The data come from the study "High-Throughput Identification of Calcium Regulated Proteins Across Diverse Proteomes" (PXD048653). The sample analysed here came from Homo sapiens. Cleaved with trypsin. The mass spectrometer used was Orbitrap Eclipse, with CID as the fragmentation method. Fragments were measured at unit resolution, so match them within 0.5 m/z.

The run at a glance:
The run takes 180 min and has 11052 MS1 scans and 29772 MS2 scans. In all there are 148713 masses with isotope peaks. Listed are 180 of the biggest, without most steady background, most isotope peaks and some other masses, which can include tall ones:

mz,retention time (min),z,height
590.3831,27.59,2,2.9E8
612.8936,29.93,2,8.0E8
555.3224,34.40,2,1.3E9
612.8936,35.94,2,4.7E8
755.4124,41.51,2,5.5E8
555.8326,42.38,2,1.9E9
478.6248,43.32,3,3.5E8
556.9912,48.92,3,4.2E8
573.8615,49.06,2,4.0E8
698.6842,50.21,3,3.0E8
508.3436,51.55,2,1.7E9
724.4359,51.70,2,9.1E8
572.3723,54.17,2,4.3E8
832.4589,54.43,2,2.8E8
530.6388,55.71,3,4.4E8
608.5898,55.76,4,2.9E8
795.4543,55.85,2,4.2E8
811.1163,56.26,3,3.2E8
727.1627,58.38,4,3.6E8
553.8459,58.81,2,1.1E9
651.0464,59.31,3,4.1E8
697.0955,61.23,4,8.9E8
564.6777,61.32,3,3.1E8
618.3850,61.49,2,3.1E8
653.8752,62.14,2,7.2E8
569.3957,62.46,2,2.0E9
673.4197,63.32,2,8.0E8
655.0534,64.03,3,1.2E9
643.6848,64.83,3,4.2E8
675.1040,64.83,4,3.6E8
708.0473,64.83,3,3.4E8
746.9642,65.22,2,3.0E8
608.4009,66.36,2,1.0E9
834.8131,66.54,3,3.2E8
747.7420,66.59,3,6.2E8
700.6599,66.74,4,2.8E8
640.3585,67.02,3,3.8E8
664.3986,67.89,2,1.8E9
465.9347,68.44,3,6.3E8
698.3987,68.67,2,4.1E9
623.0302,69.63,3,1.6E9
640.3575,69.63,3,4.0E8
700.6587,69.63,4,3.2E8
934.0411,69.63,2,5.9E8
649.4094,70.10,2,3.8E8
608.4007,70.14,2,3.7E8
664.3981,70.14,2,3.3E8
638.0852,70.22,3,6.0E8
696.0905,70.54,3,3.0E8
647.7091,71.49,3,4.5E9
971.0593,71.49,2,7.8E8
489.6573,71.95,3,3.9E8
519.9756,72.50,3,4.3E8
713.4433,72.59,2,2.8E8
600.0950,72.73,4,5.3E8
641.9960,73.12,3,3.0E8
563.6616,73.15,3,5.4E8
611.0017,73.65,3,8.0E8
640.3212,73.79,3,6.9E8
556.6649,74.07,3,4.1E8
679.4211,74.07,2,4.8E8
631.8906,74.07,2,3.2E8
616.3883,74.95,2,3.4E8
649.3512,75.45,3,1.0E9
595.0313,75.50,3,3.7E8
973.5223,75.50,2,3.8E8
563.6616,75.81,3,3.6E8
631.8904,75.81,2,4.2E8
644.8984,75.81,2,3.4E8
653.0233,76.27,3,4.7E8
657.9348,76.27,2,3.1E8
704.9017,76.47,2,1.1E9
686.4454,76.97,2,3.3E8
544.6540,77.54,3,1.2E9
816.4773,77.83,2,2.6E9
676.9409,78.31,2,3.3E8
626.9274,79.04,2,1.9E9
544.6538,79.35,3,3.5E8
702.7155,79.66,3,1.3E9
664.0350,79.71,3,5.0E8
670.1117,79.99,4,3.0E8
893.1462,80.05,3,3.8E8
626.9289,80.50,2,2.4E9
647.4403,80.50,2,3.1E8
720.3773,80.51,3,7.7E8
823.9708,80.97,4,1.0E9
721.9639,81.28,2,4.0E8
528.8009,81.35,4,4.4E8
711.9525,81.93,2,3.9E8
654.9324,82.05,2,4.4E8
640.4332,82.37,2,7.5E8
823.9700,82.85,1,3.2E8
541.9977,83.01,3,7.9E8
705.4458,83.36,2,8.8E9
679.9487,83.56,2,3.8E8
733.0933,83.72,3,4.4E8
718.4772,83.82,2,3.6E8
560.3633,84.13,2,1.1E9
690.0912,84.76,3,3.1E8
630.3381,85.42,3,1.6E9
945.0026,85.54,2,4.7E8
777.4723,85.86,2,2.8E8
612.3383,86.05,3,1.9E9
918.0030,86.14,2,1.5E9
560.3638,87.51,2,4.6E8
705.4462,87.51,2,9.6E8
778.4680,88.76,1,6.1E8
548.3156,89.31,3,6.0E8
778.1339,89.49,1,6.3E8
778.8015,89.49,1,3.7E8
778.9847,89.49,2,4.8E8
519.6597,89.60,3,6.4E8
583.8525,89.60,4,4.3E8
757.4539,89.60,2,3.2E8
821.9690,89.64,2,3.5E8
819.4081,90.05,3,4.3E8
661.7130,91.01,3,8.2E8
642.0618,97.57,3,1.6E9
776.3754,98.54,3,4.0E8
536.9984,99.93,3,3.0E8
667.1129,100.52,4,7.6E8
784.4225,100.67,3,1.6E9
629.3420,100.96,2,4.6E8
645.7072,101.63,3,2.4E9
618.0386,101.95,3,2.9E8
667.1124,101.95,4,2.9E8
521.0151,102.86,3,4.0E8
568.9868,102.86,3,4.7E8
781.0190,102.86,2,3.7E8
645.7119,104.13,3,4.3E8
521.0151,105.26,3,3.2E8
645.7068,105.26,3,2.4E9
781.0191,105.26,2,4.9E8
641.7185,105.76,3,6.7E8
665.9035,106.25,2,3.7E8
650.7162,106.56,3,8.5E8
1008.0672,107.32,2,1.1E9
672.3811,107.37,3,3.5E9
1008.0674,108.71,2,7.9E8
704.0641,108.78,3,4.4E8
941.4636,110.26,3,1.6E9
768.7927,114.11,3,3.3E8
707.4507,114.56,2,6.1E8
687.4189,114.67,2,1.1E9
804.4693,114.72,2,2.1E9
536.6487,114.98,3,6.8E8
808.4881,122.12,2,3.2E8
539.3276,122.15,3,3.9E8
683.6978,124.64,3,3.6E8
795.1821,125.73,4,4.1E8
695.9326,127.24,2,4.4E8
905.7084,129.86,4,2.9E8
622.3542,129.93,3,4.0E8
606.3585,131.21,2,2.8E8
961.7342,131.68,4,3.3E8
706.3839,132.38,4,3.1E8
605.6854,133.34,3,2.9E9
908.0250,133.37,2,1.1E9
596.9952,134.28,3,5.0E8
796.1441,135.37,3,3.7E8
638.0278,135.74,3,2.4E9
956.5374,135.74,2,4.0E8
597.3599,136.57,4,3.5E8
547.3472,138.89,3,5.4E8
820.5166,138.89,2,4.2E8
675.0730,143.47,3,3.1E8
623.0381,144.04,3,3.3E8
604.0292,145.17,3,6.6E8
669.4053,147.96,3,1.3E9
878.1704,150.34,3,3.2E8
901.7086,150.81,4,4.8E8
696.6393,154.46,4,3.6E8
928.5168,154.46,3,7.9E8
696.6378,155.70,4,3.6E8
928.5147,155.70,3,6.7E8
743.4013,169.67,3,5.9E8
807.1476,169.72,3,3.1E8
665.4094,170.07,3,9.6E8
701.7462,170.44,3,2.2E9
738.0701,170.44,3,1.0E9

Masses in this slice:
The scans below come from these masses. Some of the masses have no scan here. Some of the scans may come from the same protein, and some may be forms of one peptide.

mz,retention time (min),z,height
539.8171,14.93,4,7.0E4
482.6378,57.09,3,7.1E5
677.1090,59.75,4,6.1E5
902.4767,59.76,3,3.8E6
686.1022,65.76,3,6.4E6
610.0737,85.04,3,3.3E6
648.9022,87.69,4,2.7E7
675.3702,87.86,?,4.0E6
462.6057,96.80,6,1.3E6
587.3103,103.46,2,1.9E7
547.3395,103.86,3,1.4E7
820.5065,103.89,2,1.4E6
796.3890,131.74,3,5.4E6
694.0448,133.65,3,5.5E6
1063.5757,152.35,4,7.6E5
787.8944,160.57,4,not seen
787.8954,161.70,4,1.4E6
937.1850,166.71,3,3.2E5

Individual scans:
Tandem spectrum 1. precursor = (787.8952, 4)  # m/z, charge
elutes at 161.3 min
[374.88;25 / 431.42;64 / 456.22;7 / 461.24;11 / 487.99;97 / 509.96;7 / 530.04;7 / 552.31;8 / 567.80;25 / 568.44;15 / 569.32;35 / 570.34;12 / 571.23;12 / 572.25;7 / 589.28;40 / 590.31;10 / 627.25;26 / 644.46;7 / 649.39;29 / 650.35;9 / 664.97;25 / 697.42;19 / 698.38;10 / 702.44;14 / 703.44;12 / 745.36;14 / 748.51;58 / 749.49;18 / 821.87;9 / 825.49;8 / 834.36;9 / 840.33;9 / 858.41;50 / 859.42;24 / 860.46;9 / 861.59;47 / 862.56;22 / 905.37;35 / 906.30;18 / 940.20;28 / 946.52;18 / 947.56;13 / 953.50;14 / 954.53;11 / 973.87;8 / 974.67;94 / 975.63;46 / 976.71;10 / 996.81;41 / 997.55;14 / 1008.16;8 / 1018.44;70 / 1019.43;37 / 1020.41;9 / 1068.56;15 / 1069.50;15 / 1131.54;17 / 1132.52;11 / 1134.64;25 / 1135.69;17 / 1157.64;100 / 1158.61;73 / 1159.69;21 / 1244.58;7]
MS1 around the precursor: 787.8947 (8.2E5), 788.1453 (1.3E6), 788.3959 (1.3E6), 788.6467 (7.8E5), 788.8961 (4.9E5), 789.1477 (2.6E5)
Peaks accounted for: y4 at 461.24, y5 at 589.28, y6 at 702.44, y8 at 946.52, y10 at 1157.64, b4 at 649.39, b5 at 748.51, b6 at 861.59, b6²⁺ at 431.42, b7 at 974.67, b7²⁺ at 487.99, b8 at 1134.64, b15²⁺ at 940.20, b16²⁺ at 996.81, y5 isotope at 590.31, b4 isotope at 650.35, b5 isotope at 749.49, b6 isotope at 862.56, y8 isotope at 947.56, b7 isotope at 975.63, b8 isotope at 1135.69, y10 isotope at 1158.61
First choice: (tmtpro)-GTSVVLIC(cam)PQDGM(ox)EAIPNPFIQQQDA
Estimated confidence: 90%
From: U6 snRNA-associated Sm-like protein LSm7 (LSM7, Q9UK45)

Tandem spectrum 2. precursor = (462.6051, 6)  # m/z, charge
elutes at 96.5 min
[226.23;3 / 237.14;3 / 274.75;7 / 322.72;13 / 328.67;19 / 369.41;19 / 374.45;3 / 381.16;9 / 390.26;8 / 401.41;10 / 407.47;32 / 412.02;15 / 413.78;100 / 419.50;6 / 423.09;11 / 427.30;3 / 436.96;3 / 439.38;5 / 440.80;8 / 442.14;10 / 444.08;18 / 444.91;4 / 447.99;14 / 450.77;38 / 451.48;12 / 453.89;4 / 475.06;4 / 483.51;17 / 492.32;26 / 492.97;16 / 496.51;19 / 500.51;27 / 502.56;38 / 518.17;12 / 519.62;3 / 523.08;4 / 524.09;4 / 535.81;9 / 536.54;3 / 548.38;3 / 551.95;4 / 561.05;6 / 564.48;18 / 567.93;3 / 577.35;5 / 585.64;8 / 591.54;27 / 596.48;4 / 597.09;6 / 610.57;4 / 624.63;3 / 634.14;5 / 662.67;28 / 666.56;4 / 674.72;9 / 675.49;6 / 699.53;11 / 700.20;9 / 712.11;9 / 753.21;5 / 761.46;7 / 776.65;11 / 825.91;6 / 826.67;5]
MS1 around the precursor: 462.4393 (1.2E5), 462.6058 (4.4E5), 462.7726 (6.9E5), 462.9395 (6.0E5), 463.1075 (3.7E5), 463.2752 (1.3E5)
Peaks accounted for: y3 at 390.26, y8²⁺ at 492.32, y9²⁺ at 561.05, y10²⁺ at 610.57, y10³⁺ at 407.47, y13³⁺ at 502.56, y16³⁺ at 591.54, b1²⁺ at 369.41, b2²⁺ at 450.77, b3²⁺ at 500.51, b4²⁺ at 535.81, b7²⁺ at 662.67, b8²⁺ at 712.11, b9²⁺ at 776.65
First choice: (tmtpro)-K(tmtpro)YVAT(-h2o)LGVEVHPLVFHTNR
Estimated confidence: 90%
From: GTP-binding nuclear protein Ran (RAN, P62826)

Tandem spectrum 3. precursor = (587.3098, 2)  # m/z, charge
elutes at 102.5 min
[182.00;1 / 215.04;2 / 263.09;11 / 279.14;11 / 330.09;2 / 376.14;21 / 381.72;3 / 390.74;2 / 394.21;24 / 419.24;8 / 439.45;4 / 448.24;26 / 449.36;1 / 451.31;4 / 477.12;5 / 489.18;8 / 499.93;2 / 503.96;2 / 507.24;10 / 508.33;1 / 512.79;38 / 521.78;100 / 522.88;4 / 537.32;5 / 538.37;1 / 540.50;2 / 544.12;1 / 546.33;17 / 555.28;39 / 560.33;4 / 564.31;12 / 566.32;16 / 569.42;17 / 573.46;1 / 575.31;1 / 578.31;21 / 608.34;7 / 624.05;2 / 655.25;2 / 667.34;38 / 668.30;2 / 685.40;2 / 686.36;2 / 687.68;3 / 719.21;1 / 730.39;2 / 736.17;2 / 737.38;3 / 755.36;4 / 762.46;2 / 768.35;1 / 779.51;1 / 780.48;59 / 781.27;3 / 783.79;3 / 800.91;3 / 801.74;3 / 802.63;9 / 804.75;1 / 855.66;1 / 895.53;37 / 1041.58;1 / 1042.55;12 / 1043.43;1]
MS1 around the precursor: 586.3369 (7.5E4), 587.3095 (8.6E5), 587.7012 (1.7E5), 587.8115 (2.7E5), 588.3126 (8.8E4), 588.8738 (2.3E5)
Peaks accounted for: y2 at 279.14, y3 at 394.21, y4 at 507.24, y5 at 608.34, y6 at 755.36, b1 at 419.24, b2 at 566.32, b3 at 667.34, b4 at 780.48, b5 at 895.53, b6 at 1042.55, y3-H2O at 376.14, y4-H2O at 489.18, y6-H2O at 737.38, b4-H2O at 762.46, p-H2O²⁺ at 578.31, y4 isotope at 508.33, b3 isotope at 668.30, b6 isotope at 1043.43
First choice: (tmtpro)-NFTLDM(ox)I
Estimated confidence: 99%
From: RNA-binding protein RO60 (RO60, P10155)

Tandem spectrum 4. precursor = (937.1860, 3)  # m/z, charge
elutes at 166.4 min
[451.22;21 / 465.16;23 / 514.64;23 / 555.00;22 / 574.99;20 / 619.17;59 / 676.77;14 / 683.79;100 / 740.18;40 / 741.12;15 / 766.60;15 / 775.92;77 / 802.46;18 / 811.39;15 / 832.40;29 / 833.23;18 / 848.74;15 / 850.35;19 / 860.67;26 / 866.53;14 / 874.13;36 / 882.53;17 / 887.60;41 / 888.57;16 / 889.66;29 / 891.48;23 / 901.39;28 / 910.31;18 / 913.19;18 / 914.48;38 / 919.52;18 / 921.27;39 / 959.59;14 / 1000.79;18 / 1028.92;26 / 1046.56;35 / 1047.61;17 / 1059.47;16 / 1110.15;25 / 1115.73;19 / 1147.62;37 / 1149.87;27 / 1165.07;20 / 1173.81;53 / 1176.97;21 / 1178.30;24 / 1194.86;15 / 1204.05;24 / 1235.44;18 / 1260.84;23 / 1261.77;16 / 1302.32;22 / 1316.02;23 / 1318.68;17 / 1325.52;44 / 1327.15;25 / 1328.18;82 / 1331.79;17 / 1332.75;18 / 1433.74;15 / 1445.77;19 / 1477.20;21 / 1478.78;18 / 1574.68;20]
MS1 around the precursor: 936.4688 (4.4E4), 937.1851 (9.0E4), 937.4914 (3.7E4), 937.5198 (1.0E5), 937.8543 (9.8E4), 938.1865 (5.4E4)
Peaks accounted for: y8 at 959.59, y9 at 1046.56, y10 at 1147.62, y11 at 1260.84, y12 at 1331.79, b1 at 465.16, b5²⁺ at 619.17, b6²⁺ at 683.79, b7 at 1478.78, b7²⁺ at 740.18, b8²⁺ at 775.92, b9²⁺ at 832.40, b10²⁺ at 882.53, b15²⁺ at 1176.97, b18²⁺ at 1318.68, y9 isotope at 1047.61, y11 isotope at 1261.77
First choice: (tmtpro)-C(cam)PIK(tmtpro)EEIALTSGEWEVLAR
Estimated confidence: 99%
From: Dipeptidyl peptidase 9 (DPP9, Q86TI2)

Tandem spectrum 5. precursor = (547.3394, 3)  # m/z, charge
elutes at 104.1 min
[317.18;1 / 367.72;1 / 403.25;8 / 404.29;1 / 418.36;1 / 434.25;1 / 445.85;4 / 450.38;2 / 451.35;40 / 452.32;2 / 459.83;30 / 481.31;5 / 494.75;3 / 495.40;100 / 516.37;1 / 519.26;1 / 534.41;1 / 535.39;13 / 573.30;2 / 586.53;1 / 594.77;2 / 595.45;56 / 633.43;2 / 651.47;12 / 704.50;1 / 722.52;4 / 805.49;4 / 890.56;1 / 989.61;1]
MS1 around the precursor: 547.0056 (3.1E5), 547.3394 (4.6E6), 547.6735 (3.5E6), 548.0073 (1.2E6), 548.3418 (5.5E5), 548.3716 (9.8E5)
Peaks accounted for: y1 at 451.35, y3 at 651.47, y4 at 722.52, b6 at 805.49, b6²⁺ at 403.25, b7²⁺ at 459.83, b8 at 989.61, b8²⁺ at 495.40, b10²⁺ at 595.45, y2-NH3 at 535.39, y3-H2O at 633.43, y1 isotope at 452.32
First choice: (tmtpro)-GGMALALAVTK(tmtpro)
Estimated confidence: 90%
From: RNA-binding protein RO60 (RO60, P10155)

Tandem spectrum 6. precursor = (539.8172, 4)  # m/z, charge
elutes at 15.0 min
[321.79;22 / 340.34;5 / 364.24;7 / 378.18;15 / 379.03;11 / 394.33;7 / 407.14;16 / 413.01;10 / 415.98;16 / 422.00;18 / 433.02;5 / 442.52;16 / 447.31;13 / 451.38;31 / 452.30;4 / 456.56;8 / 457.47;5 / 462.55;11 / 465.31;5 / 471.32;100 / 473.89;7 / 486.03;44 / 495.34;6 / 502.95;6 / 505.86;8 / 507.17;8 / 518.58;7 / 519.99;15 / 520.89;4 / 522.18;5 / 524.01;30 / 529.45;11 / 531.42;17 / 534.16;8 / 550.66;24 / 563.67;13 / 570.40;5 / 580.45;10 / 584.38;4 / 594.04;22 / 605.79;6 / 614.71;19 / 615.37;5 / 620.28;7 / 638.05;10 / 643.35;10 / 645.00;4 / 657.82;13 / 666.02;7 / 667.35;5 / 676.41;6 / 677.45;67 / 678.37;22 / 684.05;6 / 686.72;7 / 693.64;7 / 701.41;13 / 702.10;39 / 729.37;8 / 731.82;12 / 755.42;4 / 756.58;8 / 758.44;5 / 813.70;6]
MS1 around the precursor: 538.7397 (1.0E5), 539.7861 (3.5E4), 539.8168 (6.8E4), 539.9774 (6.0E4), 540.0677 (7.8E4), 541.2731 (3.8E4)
Peaks accounted for: y1 at 451.38, y3²⁺ at 486.03, y5²⁺ at 614.71, y6²⁺ at 657.82, y7²⁺ at 701.41, y8³⁺ at 505.86, b3²⁺ at 321.79, b4 at 755.42, b4²⁺ at 378.18, b5²⁺ at 422.00, b6²⁺ at 465.31, b8²⁺ at 594.04, y2²⁺ or b1 at 442.52, b7²⁺ or y9³⁺ at 529.45, y1 isotope at 452.30
First choice: (tmtpro)-HEAISSQESK(tmtpro)K(tmtpro)
Estimated confidence: 99%
From: Leucine-rich repeat-containing protein 42 (LRRC42, Q9Y546)

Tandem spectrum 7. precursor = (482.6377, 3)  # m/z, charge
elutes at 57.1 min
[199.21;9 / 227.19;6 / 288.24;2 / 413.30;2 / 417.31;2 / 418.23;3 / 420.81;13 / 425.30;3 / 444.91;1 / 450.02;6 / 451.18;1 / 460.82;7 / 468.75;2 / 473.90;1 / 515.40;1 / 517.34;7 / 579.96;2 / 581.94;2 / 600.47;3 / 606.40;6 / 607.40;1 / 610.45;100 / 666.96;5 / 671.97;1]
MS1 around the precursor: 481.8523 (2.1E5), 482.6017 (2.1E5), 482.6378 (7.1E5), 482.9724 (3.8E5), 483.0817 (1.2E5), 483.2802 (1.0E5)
Peaks accounted for: y4²⁺ at 425.30, y5²⁺ at 460.82, y6²⁺ at 517.34, y8²⁺ at 610.45, y9²⁺ at 666.96, b2 at 227.19, b8²⁺ at 579.96, a2 at 199.21
First choice: LIGELAK(tmtpro)EIR
Estimated confidence: 99%
From: Protein S100-A13 (S100A13, Q99584)

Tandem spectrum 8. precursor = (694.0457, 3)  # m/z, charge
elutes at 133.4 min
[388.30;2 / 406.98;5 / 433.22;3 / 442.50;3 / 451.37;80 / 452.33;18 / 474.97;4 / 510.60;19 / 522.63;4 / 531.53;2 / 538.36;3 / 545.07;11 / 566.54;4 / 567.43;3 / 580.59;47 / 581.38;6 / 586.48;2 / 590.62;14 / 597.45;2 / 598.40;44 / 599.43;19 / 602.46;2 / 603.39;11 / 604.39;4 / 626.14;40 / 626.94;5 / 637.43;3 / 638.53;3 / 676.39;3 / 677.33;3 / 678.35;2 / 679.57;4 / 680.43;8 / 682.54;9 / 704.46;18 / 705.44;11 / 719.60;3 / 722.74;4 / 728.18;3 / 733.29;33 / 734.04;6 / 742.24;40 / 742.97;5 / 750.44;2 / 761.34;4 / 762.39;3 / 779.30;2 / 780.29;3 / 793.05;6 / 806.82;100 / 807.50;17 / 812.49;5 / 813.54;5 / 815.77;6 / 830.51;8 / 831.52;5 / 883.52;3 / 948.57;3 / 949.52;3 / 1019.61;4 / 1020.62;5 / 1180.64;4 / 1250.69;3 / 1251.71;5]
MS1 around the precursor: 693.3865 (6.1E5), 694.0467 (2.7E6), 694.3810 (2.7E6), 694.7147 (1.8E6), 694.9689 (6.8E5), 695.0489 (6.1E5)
Peaks accounted for: y1 at 451.37, y2 at 598.40, y4 at 830.51, b1 at 433.22, b3 at 603.39, b4 at 704.46, b6 at 948.57, b7 at 1019.61, b7²⁺ at 510.60, b8²⁺ at 590.62, b9 at 1250.69, b9²⁺ at 626.14, b11²⁺ at 742.24, y4-H2O at 812.49, y5-H2O at 883.52, b10-H2O²⁺ at 682.54, y1 isotope at 452.33, y2 isotope at 599.43, b3 isotope at 604.39, b4 isotope at 705.44, y4 isotope at 831.52
First choice: (tmtpro)-QGLTPFAC(cam)AMTFK(tmtpro)
Estimated confidence: 99%
From: Rabankyrin-5 (ANKFY1, Q9P2R3)

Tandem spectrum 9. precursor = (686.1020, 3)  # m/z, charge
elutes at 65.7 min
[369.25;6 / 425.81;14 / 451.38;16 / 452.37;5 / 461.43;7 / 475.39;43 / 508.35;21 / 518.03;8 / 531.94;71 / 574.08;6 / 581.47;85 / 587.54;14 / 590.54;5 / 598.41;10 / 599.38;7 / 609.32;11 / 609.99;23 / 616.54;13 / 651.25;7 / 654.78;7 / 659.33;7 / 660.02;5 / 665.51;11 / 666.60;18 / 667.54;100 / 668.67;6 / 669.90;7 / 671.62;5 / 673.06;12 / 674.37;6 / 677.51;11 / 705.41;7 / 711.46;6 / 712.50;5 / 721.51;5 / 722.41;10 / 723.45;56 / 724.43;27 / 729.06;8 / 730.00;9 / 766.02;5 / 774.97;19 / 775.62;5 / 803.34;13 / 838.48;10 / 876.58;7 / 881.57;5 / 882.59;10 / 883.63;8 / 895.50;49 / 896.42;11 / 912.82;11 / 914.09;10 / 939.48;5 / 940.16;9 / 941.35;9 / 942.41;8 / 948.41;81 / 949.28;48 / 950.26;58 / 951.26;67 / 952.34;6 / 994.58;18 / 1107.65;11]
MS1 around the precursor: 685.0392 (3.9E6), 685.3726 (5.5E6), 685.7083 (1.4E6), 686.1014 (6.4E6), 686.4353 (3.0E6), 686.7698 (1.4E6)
Peaks accounted for: y1 at 451.38, y2 at 508.35, y3 at 609.32, y5 at 723.45, y6 at 838.48, y7 at 895.50, y8 at 994.58, y9 at 1107.65, b1²⁺ at 369.25, b2²⁺ at 425.81, b3²⁺ at 475.39, b4²⁺ at 531.94, b5²⁺ at 581.47, b6²⁺ at 609.99, b7²⁺ at 667.54, b10²⁺ at 774.97, y5-H2O at 705.41, b10-H2O²⁺ at 766.02, y1 isotope at 452.37, y7 isotope at 896.42
First choice: (tmtpro)-K(tmtpro)LVLVGDGGTGK(tmtpro)
Estimated confidence: 99%
From: GTP-binding nuclear protein Ran (RAN, P62826)

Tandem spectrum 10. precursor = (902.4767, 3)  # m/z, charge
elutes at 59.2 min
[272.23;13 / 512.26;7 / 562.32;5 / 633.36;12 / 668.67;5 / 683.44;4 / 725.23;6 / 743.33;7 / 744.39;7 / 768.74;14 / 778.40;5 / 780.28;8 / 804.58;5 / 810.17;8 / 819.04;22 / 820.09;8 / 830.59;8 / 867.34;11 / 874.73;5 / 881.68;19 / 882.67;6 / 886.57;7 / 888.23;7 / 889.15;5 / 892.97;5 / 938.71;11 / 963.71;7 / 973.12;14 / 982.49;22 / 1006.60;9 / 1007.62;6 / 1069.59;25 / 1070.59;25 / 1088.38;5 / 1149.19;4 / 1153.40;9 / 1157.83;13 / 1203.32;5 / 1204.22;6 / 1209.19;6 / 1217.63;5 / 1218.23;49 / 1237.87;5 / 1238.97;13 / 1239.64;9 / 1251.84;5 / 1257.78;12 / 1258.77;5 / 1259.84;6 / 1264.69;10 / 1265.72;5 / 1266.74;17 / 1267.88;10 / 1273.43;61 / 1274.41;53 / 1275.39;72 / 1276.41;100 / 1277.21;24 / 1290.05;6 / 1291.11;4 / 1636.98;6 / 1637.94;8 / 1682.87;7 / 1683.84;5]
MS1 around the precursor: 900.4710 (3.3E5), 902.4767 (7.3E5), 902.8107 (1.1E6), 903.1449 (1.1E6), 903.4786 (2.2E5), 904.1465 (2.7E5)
Peaks accounted for: y2 at 272.23, y7 at 743.33, y8 at 830.59, y11 at 1069.59, y17 at 1682.87, y19²⁺ at 963.71, y23²⁺ at 1157.83, b3 at 562.32, b4 at 633.36, b5 at 780.28, b7²⁺ at 512.26, b10²⁺ at 668.67, b12²⁺ at 768.74, b13 at 1636.98, b13²⁺ at 819.04, b16²⁺ at 938.71, b17²⁺ at 982.49, b21²⁺ at 1153.40, b22²⁺ at 1217.63, y13-H2O at 1239.64, b7-NH3 at 1006.60, b13-H2O²⁺ at 810.17, b17-H2O²⁺ at 973.12, b6 or b14²⁺ at 867.34, b7-NH3 isotope at 1007.62, y17 isotope at 1683.84
First choice: (tmtpro)-SGLAFSRPSQLSTPAASPSASEPR
Estimated confidence: 99%
From: F-box/WD repeat-containing protein 9 (FBXW9, Q5XUX1)

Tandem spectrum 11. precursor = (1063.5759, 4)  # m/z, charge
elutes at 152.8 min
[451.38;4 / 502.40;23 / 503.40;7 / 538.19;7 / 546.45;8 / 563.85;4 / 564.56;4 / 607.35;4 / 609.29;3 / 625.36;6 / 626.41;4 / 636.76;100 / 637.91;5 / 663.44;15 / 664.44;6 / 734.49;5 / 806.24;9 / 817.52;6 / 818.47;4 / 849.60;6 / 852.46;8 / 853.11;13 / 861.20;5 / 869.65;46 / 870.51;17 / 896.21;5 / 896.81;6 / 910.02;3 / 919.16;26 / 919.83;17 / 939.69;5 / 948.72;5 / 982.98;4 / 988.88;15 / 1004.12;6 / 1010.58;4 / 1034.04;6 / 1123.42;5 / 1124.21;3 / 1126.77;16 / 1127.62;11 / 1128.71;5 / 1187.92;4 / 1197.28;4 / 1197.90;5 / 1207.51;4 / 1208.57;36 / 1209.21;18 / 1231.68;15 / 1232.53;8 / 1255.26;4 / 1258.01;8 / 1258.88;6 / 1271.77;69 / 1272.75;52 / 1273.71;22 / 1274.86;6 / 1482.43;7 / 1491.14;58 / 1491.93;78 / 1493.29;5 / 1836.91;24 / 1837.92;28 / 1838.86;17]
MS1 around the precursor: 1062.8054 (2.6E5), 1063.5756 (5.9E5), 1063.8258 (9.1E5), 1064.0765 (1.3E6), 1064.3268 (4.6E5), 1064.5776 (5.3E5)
Peaks accounted for: y1 at 451.38, y3 at 663.44, y4 at 734.49, y5 at 849.60, y9 at 1271.77, y9²⁺ at 636.76, y10²⁺ at 852.46, y11²⁺ at 896.21, y12²⁺ at 939.69, y13²⁺ at 1004.12, y17²⁺ at 1208.57, y17³⁺ at 806.24, y18²⁺ at 1258.01, b2 at 546.45, b8 at 1207.51, b13²⁺ at 869.65, b14 at 1836.91, b14²⁺ at 919.16, b18²⁺ at 1123.42, b19²⁺ at 1187.92, b22²⁺ at 1491.14, b3-H2O at 625.36, y3 isotope at 664.44, y9 isotope at 1272.75, b14 isotope at 1837.92
First choice: (tmtpro)-LQPFNSSEDSTNLVPLVVESSK(tmtpro)PPEVDAPDK(tmtpro)
Estimated confidence: 90%
From: Soluble lamin-associated protein of 75 kDa (FAM169A, Q9Y6X4)

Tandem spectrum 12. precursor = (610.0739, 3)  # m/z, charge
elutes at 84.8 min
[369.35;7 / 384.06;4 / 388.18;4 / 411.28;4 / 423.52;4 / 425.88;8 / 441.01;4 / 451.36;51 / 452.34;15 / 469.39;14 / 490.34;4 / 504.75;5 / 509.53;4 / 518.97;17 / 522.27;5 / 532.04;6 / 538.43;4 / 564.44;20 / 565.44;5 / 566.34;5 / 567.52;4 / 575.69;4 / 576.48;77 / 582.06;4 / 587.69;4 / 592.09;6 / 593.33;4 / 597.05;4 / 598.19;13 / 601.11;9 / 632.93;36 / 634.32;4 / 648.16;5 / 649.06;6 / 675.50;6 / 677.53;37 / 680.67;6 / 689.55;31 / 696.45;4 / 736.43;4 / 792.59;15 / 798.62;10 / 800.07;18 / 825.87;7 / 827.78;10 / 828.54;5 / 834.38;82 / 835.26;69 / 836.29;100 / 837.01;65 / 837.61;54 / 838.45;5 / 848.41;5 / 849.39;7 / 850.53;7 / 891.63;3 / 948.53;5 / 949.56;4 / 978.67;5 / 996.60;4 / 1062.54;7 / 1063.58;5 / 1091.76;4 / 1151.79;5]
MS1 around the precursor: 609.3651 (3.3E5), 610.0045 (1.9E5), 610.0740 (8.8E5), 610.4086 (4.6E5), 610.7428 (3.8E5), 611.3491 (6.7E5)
Peaks accounted for: y1 at 451.36, y2 at 564.44, y3 at 677.53, y4 at 792.59, y5 at 891.63, y6 at 978.67, y7 at 1091.76, b2²⁺ at 425.88, b3²⁺ at 469.39, b4²⁺ at 518.97, b5 at 1151.79, b5²⁺ at 576.48, b6²⁺ at 632.93, b7²⁺ at 689.55, y1 isotope at 452.34, y2 isotope at 565.44
First choice: (tmtpro)-K(tmtpro)LSVDLIK(tmtpro)
Estimated confidence: 99%
From: Isoform 1 of Dual specificity tyrosine-phosphorylation-regulated kinase 1A (DYRK1A, Q13627-2) (or a close relative)

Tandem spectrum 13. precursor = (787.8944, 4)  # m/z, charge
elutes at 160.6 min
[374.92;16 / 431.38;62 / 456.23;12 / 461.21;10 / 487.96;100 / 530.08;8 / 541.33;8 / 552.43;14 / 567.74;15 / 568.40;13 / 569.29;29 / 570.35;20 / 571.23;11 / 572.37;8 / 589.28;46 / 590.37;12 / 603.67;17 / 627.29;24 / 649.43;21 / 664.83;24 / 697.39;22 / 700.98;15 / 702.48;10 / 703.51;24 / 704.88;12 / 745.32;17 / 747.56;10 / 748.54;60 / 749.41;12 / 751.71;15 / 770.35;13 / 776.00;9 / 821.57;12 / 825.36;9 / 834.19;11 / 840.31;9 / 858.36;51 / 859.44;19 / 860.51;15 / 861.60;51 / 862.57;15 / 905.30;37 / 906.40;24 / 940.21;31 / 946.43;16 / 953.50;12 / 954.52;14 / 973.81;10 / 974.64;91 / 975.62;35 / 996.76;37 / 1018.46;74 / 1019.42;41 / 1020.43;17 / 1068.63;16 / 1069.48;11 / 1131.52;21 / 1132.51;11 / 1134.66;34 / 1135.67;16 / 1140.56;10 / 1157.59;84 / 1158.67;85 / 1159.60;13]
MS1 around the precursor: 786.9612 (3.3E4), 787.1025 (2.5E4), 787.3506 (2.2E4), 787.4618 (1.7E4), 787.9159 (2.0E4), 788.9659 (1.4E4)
Same precursor as scan 1. The peaks in common include that scan's b8, b15²⁺, b16²⁺, y4, y5, y6, y8 and y10.
Peaks accounted for: y4 at 461.21, y5 at 589.28, y6 at 702.48, y8 at 946.43, y10 at 1157.59, b4 at 649.43, b5 at 748.54, b6 at 861.60, b7 at 974.64, b8 at 1134.66, b15²⁺ at 940.21, b16²⁺ at 996.76, y10-NH3 at 1140.56, y5 isotope at 590.37, b5 isotope at 749.41, b6 isotope at 862.57, b7 isotope at 975.62, b8 isotope at 1135.67
First choice: (tmtpro)-GTSVVLIC(cam)PQDGM(ox)EAIPNPFIQQQDA
Estimated confidence: 90%
From: U6 snRNA-associated Sm-like protein LSm7 (LSM7, Q9UK45)

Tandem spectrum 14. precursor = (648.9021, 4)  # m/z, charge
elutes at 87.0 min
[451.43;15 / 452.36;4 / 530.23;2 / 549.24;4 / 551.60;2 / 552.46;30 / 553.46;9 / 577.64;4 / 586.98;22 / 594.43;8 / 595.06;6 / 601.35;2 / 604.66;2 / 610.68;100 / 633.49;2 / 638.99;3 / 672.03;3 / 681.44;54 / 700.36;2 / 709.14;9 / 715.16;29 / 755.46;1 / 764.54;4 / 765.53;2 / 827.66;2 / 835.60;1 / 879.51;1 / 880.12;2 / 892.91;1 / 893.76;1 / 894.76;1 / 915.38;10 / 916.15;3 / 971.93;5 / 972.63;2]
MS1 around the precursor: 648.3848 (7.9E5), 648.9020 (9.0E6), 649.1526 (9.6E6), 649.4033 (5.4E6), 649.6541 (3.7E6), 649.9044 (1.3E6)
Peaks accounted for: y1 at 451.43, y2 at 552.46, y4 at 764.54, b5²⁺ at 594.43, b9³⁺ at 530.23, b10³⁺ at 549.24, b11³⁺ at 586.98, b12²⁺ at 915.38, b12³⁺ at 610.68, b13²⁺ at 971.93, b14³⁺ at 681.44, b15³⁺ at 715.16, y1 isotope at 452.36, y2 isotope at 553.46, y4 isotope at 765.53
First choice: (tmtpro)-LSHLK(tmtpro)PSSEGLAIVTK(tmtpro)
Estimated confidence: 99%
From: RNA-binding protein RO60 (RO60, P10155)

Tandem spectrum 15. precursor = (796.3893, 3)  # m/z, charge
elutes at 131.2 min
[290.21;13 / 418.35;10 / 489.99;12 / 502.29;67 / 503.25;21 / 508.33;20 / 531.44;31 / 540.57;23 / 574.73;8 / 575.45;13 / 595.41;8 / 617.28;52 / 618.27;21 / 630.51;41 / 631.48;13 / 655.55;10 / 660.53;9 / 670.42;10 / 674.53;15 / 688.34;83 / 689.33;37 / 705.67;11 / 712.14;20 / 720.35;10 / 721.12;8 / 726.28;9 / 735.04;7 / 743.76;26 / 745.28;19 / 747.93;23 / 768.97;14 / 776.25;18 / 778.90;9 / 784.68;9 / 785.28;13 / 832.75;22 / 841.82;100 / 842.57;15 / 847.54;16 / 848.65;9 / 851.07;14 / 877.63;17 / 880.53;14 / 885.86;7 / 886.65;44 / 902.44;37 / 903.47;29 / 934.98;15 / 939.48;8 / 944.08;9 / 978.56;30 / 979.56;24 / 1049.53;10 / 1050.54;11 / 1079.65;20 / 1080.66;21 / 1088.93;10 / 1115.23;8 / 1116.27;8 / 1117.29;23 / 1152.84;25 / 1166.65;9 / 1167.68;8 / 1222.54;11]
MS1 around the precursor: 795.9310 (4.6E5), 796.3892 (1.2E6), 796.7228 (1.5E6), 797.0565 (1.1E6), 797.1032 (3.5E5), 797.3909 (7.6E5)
Peaks accounted for: y2 at 290.21, y4 at 502.29, y5 at 617.28, y6 at 688.34, y8 at 902.44, y9 at 1049.53, y13²⁺ at 705.67, b1 at 418.35, b2 at 531.44, b3 at 630.51, b5 at 847.54, b6 at 978.56, b7 at 1079.65, b8 at 1166.65, b11²⁺ at 743.76, b14²⁺ at 885.86, b13-H2O²⁺ at 841.82, y4 isotope at 503.25, y5 isotope at 618.27, b3 isotope at 631.48, y6 isotope at 689.33, b5 isotope at 848.65, b6 isotope at 979.56, b8 isotope at 1167.68
First choice: (tmtpro)-LIVC(cam)GMTSN(deam)GFTIADPDDR
Estimated confidence: 75%
Could also be: another sequence or form [25%]
From: RNA-binding protein RO60 (RO60, P10155), if the peptide is right

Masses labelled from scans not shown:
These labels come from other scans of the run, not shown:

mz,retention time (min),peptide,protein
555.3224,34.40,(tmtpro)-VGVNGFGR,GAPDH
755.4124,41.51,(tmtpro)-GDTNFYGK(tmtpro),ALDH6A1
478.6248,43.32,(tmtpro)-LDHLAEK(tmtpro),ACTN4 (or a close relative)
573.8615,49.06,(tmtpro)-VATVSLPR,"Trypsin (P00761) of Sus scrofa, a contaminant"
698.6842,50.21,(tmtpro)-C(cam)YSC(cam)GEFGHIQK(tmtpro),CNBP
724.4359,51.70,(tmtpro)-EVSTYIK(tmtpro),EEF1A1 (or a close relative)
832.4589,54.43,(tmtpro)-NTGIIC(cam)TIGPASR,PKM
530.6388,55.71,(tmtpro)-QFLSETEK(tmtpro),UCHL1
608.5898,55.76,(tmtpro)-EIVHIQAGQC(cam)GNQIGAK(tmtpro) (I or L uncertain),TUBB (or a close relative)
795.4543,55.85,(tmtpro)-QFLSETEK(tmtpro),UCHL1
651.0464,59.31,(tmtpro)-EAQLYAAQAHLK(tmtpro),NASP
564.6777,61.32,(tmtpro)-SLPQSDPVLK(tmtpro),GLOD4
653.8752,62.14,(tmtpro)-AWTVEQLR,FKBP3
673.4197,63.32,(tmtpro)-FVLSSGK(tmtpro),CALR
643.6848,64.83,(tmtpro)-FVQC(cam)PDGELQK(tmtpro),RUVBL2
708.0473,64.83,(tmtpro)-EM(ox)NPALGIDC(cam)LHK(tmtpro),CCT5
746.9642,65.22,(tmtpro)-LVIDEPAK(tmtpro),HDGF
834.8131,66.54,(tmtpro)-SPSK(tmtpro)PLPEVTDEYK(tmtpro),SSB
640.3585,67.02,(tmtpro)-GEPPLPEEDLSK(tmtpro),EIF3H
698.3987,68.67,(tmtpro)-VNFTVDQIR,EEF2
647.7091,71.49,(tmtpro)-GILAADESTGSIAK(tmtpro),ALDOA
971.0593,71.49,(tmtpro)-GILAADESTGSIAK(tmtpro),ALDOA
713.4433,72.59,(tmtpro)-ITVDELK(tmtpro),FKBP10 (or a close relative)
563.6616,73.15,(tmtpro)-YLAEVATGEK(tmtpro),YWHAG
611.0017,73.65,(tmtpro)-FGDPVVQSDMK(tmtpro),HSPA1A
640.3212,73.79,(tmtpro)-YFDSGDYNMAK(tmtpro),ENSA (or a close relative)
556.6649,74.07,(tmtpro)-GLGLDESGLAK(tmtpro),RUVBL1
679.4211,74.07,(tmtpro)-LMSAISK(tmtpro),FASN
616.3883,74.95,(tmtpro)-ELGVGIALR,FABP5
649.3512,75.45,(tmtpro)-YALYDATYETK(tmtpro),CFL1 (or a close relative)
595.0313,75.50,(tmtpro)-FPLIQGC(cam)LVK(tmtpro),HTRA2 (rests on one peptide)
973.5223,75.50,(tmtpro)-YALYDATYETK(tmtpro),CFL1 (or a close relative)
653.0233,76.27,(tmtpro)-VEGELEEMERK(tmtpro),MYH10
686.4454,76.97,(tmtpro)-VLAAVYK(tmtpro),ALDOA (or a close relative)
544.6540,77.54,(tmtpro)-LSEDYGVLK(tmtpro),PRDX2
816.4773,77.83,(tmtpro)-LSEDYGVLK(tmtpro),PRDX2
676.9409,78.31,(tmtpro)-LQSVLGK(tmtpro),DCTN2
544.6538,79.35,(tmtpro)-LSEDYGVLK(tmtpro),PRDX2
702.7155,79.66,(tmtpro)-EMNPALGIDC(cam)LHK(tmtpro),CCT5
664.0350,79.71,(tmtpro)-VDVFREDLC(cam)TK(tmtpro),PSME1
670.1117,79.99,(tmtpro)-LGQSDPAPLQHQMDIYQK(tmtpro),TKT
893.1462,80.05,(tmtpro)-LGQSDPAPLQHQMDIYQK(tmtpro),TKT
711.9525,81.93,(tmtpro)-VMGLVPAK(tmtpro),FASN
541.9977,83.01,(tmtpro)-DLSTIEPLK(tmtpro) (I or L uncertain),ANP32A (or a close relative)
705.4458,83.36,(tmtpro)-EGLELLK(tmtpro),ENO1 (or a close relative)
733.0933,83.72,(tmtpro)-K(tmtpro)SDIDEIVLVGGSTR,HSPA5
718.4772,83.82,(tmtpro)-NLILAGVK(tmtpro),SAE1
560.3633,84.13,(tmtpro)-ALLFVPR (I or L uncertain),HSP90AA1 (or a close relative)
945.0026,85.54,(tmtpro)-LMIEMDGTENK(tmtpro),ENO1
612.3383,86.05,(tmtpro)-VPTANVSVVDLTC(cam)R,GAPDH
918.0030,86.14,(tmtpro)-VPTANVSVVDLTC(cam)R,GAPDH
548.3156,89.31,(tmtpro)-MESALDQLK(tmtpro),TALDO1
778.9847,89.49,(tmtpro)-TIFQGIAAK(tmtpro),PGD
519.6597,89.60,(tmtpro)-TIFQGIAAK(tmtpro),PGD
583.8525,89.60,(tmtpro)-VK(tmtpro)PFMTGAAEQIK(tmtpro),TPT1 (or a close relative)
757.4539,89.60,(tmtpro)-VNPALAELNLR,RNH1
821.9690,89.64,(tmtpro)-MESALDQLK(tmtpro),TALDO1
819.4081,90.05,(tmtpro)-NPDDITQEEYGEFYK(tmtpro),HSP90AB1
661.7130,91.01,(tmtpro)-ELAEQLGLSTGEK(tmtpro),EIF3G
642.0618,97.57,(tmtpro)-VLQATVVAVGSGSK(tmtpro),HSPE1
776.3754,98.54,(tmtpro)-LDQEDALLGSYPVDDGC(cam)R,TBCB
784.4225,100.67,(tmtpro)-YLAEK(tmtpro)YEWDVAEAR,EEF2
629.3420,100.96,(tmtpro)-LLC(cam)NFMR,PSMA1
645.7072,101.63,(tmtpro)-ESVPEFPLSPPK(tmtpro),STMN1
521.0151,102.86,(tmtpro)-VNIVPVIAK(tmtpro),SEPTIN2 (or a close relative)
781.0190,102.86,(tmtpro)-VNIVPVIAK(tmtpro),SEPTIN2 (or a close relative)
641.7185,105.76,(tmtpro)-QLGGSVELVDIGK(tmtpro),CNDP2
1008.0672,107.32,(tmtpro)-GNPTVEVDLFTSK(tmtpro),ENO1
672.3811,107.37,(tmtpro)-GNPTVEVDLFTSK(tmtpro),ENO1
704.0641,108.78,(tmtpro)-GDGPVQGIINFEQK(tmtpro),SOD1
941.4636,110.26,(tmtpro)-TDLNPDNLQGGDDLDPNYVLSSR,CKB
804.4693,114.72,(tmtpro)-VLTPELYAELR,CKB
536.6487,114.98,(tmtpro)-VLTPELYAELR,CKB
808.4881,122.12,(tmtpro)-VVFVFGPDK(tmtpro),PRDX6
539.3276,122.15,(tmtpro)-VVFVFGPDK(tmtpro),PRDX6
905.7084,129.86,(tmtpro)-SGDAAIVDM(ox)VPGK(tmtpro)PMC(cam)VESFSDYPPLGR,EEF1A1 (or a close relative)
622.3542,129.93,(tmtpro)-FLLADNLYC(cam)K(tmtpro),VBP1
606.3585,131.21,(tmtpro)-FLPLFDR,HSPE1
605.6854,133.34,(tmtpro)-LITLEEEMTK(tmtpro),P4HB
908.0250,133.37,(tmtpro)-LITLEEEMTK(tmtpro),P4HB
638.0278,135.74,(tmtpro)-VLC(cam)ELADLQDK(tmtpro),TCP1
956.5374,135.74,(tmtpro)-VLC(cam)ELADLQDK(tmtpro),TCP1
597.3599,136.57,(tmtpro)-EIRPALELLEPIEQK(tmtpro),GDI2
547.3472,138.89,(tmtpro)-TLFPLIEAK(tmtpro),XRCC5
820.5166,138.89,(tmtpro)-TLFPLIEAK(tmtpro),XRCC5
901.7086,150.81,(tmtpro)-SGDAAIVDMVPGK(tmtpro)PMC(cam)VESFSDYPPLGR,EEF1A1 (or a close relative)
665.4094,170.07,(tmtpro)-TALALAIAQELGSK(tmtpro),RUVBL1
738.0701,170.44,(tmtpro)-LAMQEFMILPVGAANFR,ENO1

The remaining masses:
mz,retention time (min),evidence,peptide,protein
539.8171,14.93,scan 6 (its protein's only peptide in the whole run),(tmtpro)-HEAISSQESK(tmtpro)K(tmtpro),LRRC42 (rests on one peptide)
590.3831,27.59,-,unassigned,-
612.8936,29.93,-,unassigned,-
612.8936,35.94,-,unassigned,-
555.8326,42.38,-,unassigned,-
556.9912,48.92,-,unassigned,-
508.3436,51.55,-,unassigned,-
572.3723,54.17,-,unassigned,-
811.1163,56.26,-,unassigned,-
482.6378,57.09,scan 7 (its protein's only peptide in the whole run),LIGELAK(tmtpro)EIR,S100A13 (rests on one peptide)
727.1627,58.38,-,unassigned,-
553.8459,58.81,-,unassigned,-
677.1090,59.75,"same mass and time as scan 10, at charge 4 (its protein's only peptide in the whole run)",(tmtpro)-SGLAFSRPSQLSTPAASPSASEPR,FBXW9 (rests on one peptide)
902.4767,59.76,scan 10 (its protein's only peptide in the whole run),(tmtpro)-SGLAFSRPSQLSTPAASPSASEPR,FBXW9 (rests on one peptide)
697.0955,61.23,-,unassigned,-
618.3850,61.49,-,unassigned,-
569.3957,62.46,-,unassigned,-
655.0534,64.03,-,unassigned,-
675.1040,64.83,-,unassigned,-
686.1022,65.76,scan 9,(tmtpro)-K(tmtpro)LVLVGDGGTGK(tmtpro),RAN
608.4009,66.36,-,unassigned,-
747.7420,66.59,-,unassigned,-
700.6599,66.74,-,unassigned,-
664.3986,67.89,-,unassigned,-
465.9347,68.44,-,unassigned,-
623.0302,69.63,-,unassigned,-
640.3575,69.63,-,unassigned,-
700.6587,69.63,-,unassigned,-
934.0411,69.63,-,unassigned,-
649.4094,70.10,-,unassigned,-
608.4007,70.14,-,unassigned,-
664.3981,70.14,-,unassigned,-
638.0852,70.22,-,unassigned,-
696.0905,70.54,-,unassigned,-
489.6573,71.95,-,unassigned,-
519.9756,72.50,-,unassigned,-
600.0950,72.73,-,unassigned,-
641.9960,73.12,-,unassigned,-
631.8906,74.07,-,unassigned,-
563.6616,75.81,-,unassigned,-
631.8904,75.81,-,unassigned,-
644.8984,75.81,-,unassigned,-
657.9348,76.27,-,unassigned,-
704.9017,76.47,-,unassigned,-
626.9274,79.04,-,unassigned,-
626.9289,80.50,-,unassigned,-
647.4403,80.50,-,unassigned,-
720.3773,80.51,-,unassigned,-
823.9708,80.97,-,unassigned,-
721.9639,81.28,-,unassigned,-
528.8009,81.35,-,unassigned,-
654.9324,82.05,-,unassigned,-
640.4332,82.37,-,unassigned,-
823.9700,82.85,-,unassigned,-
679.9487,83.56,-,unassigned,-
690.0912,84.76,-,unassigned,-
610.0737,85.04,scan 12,(tmtpro)-K(tmtpro)LSVDLIK(tmtpro),DYRK1A (or a close relative)
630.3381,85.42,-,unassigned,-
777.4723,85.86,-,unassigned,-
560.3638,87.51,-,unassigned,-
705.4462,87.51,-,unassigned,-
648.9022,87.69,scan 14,(tmtpro)-LSHLK(tmtpro)PSSEGLAIVTK(tmtpro),RO60
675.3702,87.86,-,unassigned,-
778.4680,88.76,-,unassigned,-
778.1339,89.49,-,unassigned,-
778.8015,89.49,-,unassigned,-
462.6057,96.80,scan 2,(tmtpro)-K(tmtpro)YVAT(-h2o)LGVEVHPLVFHTNR,RAN
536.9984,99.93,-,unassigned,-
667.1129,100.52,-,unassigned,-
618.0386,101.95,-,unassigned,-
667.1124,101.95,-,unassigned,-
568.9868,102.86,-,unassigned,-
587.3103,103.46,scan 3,(tmtpro)-NFTLDM(ox)I,RO60
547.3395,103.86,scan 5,(tmtpro)-GGMALALAVTK(tmtpro),RO60
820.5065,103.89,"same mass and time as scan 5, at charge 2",(tmtpro)-GGMALALAVTK(tmtpro),RO60
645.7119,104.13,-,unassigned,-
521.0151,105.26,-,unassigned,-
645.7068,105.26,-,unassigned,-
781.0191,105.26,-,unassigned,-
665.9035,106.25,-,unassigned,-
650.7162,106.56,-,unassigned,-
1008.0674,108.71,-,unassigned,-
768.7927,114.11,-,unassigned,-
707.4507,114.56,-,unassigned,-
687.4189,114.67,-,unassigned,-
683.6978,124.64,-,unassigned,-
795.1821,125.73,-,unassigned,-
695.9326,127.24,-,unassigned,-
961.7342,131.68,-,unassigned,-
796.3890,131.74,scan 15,(tmtpro)-LIVC(cam)GMTSN(deam)GFTIADPDDR (uncertain),"RO60, if the peptide is right"
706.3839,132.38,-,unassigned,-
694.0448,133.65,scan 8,(tmtpro)-QGLTPFAC(cam)AMTFK(tmtpro),ANKFY1
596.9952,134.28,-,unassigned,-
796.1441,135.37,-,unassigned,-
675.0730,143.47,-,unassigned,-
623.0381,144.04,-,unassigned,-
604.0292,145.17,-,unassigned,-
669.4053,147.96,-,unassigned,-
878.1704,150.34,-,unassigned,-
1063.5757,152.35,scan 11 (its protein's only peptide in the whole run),(tmtpro)-LQPFNSSEDSTNLVPLVVESSK(tmtpro)PPEVDAPDK(tmtpro),FAM169A (rests on one peptide)
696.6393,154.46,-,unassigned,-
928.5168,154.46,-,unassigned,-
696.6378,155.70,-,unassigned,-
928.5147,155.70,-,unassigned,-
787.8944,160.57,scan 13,(tmtpro)-GTSVVLIC(cam)PQDGM(ox)EAIPNPFIQQQDA,LSM7
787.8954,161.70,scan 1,(tmtpro)-GTSVVLIC(cam)PQDGM(ox)EAIPNPFIQQQDA,LSM7
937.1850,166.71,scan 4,(tmtpro)-C(cam)PIK(tmtpro)EEIALTSGEWEVLAR,DPP9
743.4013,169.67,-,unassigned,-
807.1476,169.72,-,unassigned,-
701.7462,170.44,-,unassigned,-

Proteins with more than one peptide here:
- Scans 2 and 9: 2 peptides of GTP-binding nuclear protein Ran (RAN, P62826). These scans cover residues 12-23 and 38-56 of its 216 residues.
- Scans 3, 5 and 14: 3 peptides of RNA-binding protein RO60 (RO60, P10155). These scans cover residues 160-170, 185-200 and 532-538 of its 538 residues. Scan 15 may belong here too.